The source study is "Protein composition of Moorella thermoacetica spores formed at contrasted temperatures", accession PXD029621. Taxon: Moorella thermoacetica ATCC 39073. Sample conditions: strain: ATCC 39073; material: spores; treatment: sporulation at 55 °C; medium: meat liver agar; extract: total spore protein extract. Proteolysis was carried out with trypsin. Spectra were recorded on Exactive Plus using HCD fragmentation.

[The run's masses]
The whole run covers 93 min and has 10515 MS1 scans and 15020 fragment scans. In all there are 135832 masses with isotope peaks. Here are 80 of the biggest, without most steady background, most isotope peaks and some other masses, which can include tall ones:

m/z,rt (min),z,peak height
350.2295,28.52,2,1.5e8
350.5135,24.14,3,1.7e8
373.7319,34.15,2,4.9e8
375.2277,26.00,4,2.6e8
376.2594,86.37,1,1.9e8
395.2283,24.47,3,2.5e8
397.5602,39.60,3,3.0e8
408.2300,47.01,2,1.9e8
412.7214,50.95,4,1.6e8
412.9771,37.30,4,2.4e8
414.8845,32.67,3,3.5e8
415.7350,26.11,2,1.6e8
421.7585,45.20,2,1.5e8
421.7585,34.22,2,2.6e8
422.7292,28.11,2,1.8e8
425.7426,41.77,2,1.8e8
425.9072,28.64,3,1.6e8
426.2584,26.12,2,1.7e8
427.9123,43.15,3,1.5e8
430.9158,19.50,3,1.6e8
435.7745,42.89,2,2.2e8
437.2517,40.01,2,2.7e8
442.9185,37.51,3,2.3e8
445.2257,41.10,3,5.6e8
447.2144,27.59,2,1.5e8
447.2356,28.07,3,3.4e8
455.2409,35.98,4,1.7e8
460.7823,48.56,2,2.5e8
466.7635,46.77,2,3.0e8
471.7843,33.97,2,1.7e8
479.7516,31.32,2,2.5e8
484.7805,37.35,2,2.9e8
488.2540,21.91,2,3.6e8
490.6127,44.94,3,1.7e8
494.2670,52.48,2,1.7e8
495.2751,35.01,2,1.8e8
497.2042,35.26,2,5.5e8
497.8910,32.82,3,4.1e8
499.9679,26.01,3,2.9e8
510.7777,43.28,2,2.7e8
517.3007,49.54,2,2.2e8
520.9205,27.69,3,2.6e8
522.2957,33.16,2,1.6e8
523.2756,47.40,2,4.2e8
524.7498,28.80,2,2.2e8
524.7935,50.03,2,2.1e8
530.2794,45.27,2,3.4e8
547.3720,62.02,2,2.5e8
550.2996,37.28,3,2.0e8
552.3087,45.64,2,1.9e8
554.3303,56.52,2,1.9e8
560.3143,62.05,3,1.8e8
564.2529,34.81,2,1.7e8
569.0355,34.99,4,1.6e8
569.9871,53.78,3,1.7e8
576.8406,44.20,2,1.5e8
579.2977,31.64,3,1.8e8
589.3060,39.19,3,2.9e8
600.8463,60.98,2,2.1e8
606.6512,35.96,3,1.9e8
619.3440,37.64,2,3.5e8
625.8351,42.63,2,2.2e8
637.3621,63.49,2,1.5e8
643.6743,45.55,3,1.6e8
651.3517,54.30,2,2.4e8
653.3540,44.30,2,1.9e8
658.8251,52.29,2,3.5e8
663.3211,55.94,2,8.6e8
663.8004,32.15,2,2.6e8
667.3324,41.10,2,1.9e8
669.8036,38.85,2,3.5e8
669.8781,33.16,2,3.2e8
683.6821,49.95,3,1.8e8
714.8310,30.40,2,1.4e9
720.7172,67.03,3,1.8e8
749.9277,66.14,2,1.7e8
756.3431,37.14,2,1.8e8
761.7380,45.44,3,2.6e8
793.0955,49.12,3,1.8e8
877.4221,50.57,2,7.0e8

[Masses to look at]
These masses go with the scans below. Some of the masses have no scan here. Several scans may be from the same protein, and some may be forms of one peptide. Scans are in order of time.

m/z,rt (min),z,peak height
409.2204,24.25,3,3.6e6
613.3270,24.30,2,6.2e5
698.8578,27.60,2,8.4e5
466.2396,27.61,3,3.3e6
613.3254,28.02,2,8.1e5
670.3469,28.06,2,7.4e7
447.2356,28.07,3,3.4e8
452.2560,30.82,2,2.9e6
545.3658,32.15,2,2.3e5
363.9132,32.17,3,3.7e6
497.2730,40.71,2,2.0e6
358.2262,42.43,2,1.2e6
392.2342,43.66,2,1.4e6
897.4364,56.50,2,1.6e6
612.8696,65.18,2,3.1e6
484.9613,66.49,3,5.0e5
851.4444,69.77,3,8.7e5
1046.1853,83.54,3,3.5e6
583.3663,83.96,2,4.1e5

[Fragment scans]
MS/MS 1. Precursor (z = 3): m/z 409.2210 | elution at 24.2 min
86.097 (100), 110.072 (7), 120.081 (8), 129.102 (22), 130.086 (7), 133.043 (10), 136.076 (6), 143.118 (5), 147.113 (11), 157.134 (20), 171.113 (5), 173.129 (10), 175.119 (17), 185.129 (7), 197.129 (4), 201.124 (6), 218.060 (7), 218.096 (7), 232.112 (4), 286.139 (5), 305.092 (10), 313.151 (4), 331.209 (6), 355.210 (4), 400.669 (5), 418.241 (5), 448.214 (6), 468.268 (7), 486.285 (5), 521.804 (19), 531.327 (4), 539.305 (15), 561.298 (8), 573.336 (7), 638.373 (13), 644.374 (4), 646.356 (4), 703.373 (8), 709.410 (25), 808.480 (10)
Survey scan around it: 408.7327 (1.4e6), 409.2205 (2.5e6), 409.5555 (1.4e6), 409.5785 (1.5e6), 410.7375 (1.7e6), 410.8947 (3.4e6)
Putative IDs:
1. ISGC(cam)VAVAHGVR	almost certain, 99%
Peaks accounted for: 86.097 = immonium L/I; 110.072 = immonium H; 133.043 = immonium C(cam); 143.118 = internal VA-CO; 171.113 = internal VA; 173.129 = a2; 175.119 = y1; 201.124 = b2; 218.060 = internal GC(cam); 305.092 = internal SGC(cam); 331.209 = y3; 355.210 = y7++; 468.268 = y4; 539.305 = y5; 638.373 = y6; 709.410 = y7; 808.480 = y8

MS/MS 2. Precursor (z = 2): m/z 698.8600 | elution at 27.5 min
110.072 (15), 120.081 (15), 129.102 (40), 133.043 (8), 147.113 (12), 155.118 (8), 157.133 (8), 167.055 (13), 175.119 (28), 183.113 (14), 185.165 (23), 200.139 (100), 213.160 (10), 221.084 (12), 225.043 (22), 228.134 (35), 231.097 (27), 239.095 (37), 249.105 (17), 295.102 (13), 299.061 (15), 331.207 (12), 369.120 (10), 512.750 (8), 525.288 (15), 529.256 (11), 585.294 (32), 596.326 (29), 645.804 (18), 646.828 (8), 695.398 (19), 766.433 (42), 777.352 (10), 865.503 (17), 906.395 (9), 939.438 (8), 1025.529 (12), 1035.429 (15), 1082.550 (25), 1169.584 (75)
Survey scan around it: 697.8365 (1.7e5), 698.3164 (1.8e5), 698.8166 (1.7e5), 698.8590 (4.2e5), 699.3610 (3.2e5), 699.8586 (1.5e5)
Putative IDs:
1. NISGC(cam)VAVAH(cam)GVR	more likely than not, 75%
Peaks accounted for: 110.072 = immonium H; 133.043 = immonium C(cam); 175.119 = y1; 200.139 = a2; 228.134 = b2; 331.207 = y3; 525.288 = y4; 585.294 = y11++; 596.326 = y5; 695.398 = y6; 766.433 = y7; 865.503 = y8; 1025.529 = y9; 1082.550 = y10; 1169.584 = y11

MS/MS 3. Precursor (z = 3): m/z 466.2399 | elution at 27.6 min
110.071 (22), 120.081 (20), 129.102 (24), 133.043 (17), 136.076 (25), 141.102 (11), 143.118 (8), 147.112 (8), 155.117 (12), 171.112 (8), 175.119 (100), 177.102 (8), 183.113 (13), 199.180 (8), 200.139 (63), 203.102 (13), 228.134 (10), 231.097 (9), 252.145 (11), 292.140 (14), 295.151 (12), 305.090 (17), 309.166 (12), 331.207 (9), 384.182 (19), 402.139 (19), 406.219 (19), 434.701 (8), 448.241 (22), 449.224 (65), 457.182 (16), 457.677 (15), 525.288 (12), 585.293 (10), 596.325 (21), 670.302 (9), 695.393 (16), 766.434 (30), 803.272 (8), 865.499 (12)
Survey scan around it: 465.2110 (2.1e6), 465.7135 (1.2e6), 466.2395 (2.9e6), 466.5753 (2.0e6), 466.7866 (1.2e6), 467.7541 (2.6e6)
Putative IDs:
1. NISGC(cam)VAVAH(cam)GVR	more likely than not, 75%
Peaks accounted for: 110.071 = immonium H; 133.043 = immonium C(cam); 143.118 = internal VA-CO; 171.112 = internal VA; 175.119 = y1; 200.139 = a2; 228.134 = b2; 305.090 = internal SGC(cam); 331.207 = y3; 525.288 = y4; 585.293 = y11++; 596.325 = y5; 695.393 = y6; 766.434 = y7; 865.499 = y8

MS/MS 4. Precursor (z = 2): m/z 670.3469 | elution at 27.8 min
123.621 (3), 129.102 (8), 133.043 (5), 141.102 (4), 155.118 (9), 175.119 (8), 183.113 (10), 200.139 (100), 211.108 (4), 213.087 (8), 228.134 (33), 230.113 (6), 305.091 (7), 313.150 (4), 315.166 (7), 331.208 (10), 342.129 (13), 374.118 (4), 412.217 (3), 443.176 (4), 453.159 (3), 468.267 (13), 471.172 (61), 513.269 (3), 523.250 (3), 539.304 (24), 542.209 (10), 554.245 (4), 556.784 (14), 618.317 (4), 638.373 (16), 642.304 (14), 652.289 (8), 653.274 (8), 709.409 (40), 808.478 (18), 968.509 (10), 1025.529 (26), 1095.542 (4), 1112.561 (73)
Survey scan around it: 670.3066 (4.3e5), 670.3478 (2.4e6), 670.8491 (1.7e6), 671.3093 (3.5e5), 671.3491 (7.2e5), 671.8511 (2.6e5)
Against scan 1, this peptide measures about 114.04 Da heavier. Recurring here: that scan's y1, y3, y4, y5, y6, y7 and y8. Shifted by that mass: that scan's b2 to 315.166 (b3 here).
Putative IDs:
1. NISGC(cam)VAVAHGVR	almost certain, 99%
Peaks accounted for: 133.043 = immonium C(cam); 175.119 = y1; 200.139 = a2; 211.108 = b2-NH3; 228.134 = b2; 305.091 = internal SGC(cam); 315.166 = b3; 331.208 = y3; 468.267 = y4; 513.269 = y10++; 539.304 = y5; 556.784 = y11++; 638.373 = y6; 709.409 = y7; 808.478 = y8; 968.509 = y9; 1025.529 = y10; 1095.542 = y11-NH3; 1112.561 = y11

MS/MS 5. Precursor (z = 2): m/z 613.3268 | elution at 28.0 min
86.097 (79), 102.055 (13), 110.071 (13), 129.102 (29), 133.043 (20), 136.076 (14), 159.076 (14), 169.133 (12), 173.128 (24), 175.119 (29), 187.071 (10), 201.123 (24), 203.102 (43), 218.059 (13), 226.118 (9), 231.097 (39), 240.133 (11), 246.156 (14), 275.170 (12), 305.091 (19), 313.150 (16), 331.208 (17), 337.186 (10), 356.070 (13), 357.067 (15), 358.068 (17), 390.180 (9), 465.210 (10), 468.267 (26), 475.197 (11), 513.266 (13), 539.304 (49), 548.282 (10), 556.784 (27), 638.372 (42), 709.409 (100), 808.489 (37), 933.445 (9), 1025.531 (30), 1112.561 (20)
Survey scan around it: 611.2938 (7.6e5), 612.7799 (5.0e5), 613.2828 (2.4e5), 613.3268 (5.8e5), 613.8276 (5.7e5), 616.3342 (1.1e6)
The same neutral mass as scan 1, in a different charge state, but 4 min later. The peaks in common include that scan's b2, y1, y3, y4, y5, y6 and y7.
Putative IDs:
1. ISGC(cam)VAVAHGVR	almost certain, 99%
Peaks accounted for: 86.097 = immonium L/I; 110.071 = immonium H; 133.043 = immonium C(cam); 173.128 = a2; 175.119 = y1; 201.123 = b2; 218.059 = internal GC(cam); 240.133 = b3-H2O; 305.091 = internal SGC(cam); 331.208 = y3; 468.267 = y4; 513.266 = y10++; 539.304 = y5; 556.784 = y11++; 638.372 = y6; 709.409 = y7; 1025.531 = y10; 1112.561 = y11

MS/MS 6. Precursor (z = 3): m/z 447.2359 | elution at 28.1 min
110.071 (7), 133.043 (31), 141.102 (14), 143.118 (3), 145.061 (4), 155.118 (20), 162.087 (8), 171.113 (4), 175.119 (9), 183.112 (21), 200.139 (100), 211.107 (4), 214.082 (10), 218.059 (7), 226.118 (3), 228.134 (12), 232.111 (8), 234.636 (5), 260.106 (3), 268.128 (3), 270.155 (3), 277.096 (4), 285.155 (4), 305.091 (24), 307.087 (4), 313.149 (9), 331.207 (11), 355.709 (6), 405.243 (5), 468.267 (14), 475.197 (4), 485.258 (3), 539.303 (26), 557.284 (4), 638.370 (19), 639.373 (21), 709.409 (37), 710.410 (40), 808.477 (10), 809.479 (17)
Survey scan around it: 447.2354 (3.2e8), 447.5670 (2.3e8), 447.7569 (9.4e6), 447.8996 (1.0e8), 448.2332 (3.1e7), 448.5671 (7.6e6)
The same neutral mass as scan 4, in a different charge state and at about the same time. Recurring here: that scan's b2, y1, y3, y4, y5, y6, y7 and y8.
Putative IDs:
1. NISGC(cam)VAVAHGVR	almost certain, 98%
Peaks accounted for: 110.071 = immonium H; 133.043 = immonium C(cam); 143.118 = internal VA-CO; 145.061 = internal SG; 171.113 = internal VA; 175.119 = y1; 200.139 = a2; 211.107 = b2-NH3; 218.059 = internal GC(cam); 228.134 = b2; 232.111 = internal C(cam)V-CO; 234.636 = y4++; 260.106 = internal C(cam)V; 270.155 = y5++; 305.091 = internal SGC(cam); 331.207 = y3; 468.267 = y4; 539.303 = y5; 638.370 = y6; 709.409 = y7; 808.477 = y8

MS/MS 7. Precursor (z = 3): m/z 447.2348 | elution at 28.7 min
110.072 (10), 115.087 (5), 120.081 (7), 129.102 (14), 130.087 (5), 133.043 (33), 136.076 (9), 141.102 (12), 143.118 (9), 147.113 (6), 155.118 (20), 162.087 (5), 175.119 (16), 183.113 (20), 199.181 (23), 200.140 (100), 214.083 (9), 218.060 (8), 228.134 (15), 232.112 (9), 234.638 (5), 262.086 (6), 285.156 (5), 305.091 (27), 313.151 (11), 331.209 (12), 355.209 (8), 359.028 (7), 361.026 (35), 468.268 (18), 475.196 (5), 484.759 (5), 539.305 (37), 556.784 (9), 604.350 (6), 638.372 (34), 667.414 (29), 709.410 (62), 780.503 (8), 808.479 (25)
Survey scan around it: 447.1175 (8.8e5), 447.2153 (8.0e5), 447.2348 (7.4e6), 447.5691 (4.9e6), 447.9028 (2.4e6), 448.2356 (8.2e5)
The same precursor as scan 6. Shared peaks include that scan's y1, y3, y4, y4++, y5, y6, y7 and y8.
Putative IDs:
1. NISGC(cam)VAVAHGVR	almost certain, 99%
Peaks accounted for: 110.072 = immonium H; 133.043 = immonium C(cam); 175.119 = y1; 200.140 = a2; 218.060 = internal GC(cam); 228.134 = b2; 234.638 = y4++; 305.091 = internal SGC(cam); 331.209 = y3; 355.209 = y7++; 468.268 = y4; 484.759 = y9++; 539.305 = y5; 556.784 = y11++; 638.372 = y6; 709.410 = y7; 808.479 = y8

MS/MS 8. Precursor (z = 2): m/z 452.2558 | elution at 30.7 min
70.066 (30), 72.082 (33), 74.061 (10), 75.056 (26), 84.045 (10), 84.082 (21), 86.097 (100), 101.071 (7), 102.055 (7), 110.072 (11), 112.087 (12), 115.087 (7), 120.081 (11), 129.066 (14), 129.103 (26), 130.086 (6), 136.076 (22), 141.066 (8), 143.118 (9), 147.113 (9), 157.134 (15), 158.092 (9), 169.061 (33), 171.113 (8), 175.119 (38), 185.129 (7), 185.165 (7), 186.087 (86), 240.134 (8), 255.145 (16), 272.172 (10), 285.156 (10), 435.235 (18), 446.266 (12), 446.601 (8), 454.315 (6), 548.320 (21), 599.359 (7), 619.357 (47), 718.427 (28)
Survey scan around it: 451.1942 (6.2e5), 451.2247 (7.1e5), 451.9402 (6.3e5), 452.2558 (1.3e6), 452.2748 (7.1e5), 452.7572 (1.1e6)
Putative IDs:
1. GQVAIYPR	almost certain, 99%
Peaks accounted for: 70.066 = immonium P; 72.082 = immonium V; 84.045 = immonium Q-NH3; 86.097 = immonium L/I; 101.071 = immonium Q; 112.087 = immonium R-NH3; 136.076 = immonium Y; 143.118 = internal VA-CO; 157.134 = internal AI-CO; 158.092 = a2; 169.061 = b2-NH3; 171.113 = internal VA; 175.119 = y1; 185.129 = internal AI; 186.087 = b2; 255.145 = y2-NH3; 272.172 = y2; 285.156 = b3; 435.235 = y3; 548.320 = y4; 619.357 = y5; 718.427 = y6

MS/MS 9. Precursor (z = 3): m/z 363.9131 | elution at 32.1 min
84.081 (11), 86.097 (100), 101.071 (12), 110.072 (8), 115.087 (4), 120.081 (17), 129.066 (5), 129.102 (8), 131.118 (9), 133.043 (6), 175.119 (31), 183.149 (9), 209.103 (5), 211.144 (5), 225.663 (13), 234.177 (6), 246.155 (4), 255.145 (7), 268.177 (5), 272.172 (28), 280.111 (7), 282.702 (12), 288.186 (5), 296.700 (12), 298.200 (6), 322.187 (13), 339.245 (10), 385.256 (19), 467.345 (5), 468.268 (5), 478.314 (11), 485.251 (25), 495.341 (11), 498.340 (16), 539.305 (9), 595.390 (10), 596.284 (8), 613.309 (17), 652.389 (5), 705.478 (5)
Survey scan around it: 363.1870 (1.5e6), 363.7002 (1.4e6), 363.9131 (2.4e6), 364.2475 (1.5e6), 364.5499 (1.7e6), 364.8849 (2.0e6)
Putative IDs:
1. KRPLPLLPR	almost certain, 99%
Peaks accounted for: 84.081 = immonium K-NH3; 86.097 = immonium L/I; 175.119 = y1; 183.149 = internal PL-CO; 211.144 = internal PL; 255.145 = y2-NH3; 268.177 = b2-NH3; 272.172 = y2; 288.186 = b5-NH3++; 296.700 = b5++; 298.200 = y5++; 385.256 = y3; 467.345 = a4; 478.314 = b4-NH3; 495.341 = b4; 498.340 = y4; 595.390 = y5; 705.478 = b6

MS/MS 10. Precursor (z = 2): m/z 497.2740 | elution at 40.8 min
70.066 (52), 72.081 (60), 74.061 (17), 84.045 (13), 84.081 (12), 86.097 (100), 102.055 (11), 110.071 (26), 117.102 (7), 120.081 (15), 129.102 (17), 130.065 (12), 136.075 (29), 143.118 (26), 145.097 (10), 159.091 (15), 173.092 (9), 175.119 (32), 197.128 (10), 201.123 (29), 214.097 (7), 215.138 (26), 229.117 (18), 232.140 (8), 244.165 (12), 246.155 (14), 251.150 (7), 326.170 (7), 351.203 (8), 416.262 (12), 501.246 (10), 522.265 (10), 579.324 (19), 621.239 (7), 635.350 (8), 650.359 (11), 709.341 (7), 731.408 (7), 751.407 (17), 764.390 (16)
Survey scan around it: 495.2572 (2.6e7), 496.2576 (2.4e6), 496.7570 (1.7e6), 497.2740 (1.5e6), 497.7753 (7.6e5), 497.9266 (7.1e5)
Putative IDs:
1. ELTAYLQR	almost certain, 99%
Peaks accounted for: 74.061 = immonium T; 84.045 = immonium E-H2O; 86.097 = immonium L/I; 102.055 = a1; 136.075 = immonium Y; 175.119 = y1; 215.138 = a2; 326.170 = b3-H2O; 416.262 = y3; 579.324 = y4; 650.359 = y5; 751.407 = y6

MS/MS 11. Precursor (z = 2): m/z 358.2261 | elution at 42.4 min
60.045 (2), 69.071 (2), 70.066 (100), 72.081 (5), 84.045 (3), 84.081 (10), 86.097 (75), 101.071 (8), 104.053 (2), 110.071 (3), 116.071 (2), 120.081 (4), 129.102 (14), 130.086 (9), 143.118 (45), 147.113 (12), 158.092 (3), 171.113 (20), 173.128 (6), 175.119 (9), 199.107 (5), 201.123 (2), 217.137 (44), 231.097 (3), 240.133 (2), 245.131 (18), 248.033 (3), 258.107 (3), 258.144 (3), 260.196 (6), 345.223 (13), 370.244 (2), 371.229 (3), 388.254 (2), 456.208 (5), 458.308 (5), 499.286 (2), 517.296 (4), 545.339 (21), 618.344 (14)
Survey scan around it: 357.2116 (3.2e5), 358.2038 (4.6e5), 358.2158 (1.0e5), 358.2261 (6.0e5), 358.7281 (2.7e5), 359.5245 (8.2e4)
Putative IDs:
1. GLSLGLR	almost certain, 99%
Peaks accounted for: 60.045 = immonium S; 86.097 = immonium L/I; 143.118 = a2; 158.092 = y1-NH3; 171.113 = b2; 173.128 = internal LS-CO; 175.119 = y1; 201.123 = internal LS; 240.133 = b3-H2O; 258.144 = b3; 345.223 = y3; 371.229 = b4; 458.308 = y4; 545.339 = y5

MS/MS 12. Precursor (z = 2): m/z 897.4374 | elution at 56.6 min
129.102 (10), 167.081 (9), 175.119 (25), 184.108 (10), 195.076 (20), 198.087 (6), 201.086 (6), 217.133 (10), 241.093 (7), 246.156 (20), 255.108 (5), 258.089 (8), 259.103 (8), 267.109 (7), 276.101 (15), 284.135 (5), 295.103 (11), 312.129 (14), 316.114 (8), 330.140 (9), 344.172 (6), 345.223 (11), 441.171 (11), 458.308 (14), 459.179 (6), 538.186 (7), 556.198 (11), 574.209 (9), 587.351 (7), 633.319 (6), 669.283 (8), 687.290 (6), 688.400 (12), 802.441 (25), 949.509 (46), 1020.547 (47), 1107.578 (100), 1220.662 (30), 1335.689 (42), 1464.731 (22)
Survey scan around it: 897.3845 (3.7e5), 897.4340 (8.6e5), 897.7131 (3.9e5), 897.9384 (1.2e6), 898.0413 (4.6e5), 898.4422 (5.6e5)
Putative IDs:
1. GGGSAEDLSAFNTELVAR	almost certain, 99%
Peaks accounted for: 175.119 = y1; 201.086 = internal AE; 241.093 = b4-H2O; 246.156 = y2; 259.103 = b4; 312.129 = b5-H2O; 316.114 = internal AED; 330.140 = b5; 345.223 = y3; 441.171 = b6-H2O; 458.308 = y4; 459.179 = b6; 556.198 = b7-H2O; 574.209 = b7; 587.351 = y5; 669.283 = b8-H2O; 687.290 = b8; 688.400 = y6; 802.441 = y7; 949.509 = y8; 1020.547 = y9; 1107.578 = y10; 1220.662 = y11; 1335.689 = y12; 1464.731 = y13

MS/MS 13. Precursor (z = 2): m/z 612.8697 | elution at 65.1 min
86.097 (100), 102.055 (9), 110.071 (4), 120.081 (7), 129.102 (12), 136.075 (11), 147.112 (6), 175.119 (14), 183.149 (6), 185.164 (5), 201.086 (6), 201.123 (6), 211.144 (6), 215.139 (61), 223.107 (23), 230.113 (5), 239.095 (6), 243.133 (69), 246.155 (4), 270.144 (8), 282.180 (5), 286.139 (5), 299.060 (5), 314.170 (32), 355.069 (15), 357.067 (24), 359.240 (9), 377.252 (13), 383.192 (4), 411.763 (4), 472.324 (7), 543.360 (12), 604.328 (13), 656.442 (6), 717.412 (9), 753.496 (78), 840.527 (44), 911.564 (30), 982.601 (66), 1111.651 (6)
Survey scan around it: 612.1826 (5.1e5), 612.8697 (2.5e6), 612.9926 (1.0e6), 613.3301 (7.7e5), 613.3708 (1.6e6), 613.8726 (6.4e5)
Putative IDs:
1. LEAASPLAILAR	almost certain, 99%
Peaks accounted for: 86.097 = immonium L/I; 102.055 = immonium E; 175.119 = y1; 183.149 = internal PL-CO; 201.086 = internal EA; 211.144 = internal PL; 215.139 = a2; 230.113 = internal AAS; 243.133 = b2; 246.155 = y2; 282.180 = internal PLA; 314.170 = b3; 359.240 = y3; 377.252 = y7++; 411.763 = y8-H2O++; 472.324 = y4; 543.360 = y5; 656.442 = y6; 753.496 = y7; 840.527 = y8; 911.564 = y9; 982.601 = y10; 1111.651 = y11

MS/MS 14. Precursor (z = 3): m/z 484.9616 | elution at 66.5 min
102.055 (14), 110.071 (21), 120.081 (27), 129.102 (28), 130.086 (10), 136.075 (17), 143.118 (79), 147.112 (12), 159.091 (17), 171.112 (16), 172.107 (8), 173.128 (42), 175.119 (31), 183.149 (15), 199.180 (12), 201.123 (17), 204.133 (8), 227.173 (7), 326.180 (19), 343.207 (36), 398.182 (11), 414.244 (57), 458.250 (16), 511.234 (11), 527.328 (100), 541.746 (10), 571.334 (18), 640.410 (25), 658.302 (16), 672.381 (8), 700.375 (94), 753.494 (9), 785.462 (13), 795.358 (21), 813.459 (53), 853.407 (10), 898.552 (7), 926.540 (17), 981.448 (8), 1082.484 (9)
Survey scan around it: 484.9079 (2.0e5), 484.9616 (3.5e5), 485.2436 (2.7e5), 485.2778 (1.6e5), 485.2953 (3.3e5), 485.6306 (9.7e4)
Putative IDs:
1. RFPGIELILAPAR	almost certain, 99%
Peaks accounted for: 102.055 = immonium E; 120.081 = immonium F; 172.107 = y3++; 175.119 = y1; 199.180 = internal LI-CO; 227.173 = internal LI; 326.180 = y3-NH3; 343.207 = y3; 414.244 = y4; 458.250 = b4; 527.328 = y5; 571.334 = b5; 640.410 = y6; 672.381 = a6; 700.375 = b6; 753.494 = y7; 785.462 = a7; 813.459 = b7; 898.552 = a8; 926.540 = b8
Probably co-isolated: GLSITWHFC(cam)FGK, 3+, precursor 484.91. Ions: 147.112 = y1; 171.112 = b2; 204.133 = y2; 511.234 = y4; 658.302 = y5; 795.358 = y6; 1082.484 = y8

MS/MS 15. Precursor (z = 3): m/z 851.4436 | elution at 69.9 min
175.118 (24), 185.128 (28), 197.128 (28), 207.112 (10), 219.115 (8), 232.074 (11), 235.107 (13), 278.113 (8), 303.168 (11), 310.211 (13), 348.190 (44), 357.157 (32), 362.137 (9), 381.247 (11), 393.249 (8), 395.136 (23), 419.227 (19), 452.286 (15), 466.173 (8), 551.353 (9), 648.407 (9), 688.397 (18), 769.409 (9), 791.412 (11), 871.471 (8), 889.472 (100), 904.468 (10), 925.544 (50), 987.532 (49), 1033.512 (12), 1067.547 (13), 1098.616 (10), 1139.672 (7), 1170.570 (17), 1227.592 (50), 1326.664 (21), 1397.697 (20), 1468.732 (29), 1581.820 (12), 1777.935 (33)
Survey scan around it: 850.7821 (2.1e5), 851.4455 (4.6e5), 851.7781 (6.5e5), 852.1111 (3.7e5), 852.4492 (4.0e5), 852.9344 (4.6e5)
Putative IDs:
1. AIYAC(cam)PVPVIAAVGHETDLTLADR	almost certain, 99%
Peaks accounted for: 175.118 = y1; 185.128 = b2; 197.128 = internal PV; 207.112 = internal YA-CO; 232.074 = internal AC(cam); 235.107 = internal YA; 310.211 = internal PVI; 348.190 = b3; 357.157 = internal C(cam)PV; 381.247 = internal PVIA; 393.249 = internal PVPV; 395.136 = internal YAC(cam); 419.227 = b4; 452.286 = internal PVIAA; 551.353 = internal PVIAAV; 688.397 = y6; 791.412 = y15++; 889.472 = y17++; 904.468 = y8; 987.532 = y19++; 1033.512 = y9; 1067.547 = y20++; 1170.570 = y10; 1227.592 = y11; 1326.664 = y12; 1397.697 = y13; 1468.732 = y14; 1581.820 = y15; 1777.935 = y17

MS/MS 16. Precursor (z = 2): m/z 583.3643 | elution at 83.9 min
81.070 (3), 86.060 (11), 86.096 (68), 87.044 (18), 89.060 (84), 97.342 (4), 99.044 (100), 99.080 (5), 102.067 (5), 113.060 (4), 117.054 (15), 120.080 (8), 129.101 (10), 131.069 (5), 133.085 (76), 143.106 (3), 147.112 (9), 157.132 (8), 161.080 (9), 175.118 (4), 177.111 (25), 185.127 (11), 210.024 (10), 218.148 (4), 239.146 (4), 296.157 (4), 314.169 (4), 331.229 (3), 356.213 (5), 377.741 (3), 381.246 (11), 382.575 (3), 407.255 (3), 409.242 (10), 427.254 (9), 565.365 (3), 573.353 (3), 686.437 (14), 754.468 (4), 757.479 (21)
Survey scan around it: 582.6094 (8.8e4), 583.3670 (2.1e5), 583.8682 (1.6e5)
Putative IDs:
1. (pyro)-QLALALELLAK	almost certain, 99%
Peaks accounted for: 86.096 = immonium L/I; 129.101 = y1-H2O; 147.112 = y1; 218.148 = y2; 296.157 = b3; 314.169 = internal ALE; 331.229 = y3; 356.213 = internal LEL; 381.246 = a4; 409.242 = b4; 427.254 = internal LALE; 573.353 = y5; 686.437 = y6; 757.479 = y7

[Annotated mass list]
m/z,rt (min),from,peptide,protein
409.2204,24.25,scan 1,ISGC(cam)VAVAHGVR,Moth_1592
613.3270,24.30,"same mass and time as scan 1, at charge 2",ISGC(cam)VAVAHGVR,Moth_1592
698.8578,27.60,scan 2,NISGC(cam)VAVAH(cam)GVR (uncertain),"Moth_1592, if the peptide is right"
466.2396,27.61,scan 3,NISGC(cam)VAVAH(cam)GVR (uncertain),"Moth_1592, if the peptide is right"
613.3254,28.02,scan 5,ISGC(cam)VAVAHGVR,Moth_1592
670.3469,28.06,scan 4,NISGC(cam)VAVAHGVR,Moth_1592
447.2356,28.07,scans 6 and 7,NISGC(cam)VAVAHGVR,Moth_1592
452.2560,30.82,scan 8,GQVAIYPR,xseA
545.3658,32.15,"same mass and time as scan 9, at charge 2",KRPLPLLPR,xseA
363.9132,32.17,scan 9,KRPLPLLPR,xseA
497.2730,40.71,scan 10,ELTAYLQR,xseA
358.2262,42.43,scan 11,GLSLGLR,xseA
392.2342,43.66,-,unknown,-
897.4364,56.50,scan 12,GGGSAEDLSAFNTELVAR,xseA
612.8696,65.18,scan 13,LEAASPLAILAR,xseA
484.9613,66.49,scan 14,RFPGIELILAPAR,xseA
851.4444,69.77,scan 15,AIYAC(cam)PVPVIAAVGHETDLTLADR,xseA
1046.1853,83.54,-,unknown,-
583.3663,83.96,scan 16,(pyro)-QLALALELLAK,xseA

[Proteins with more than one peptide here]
- Scans 1, 4, 5, 6 and 7: 2 peptides of Oxalate oxidoreductase subunit alpha (Moth_1592, Q2RI41). These scans cover residues 6-18 of its 395 residues. Scans 2 and 3 may belong here too.
- Scans 8, 9, 10, 11, 12, 13, 14, 15 and 16: 9 peptides of Exodeoxyribonuclease 7 large subunit (xseA, Q2RIB5). These scans cover residues 11-18, 68-74, 83-90, 131-139, 162-174, 183-193, 205-246 and 347-358 of its 402 residues.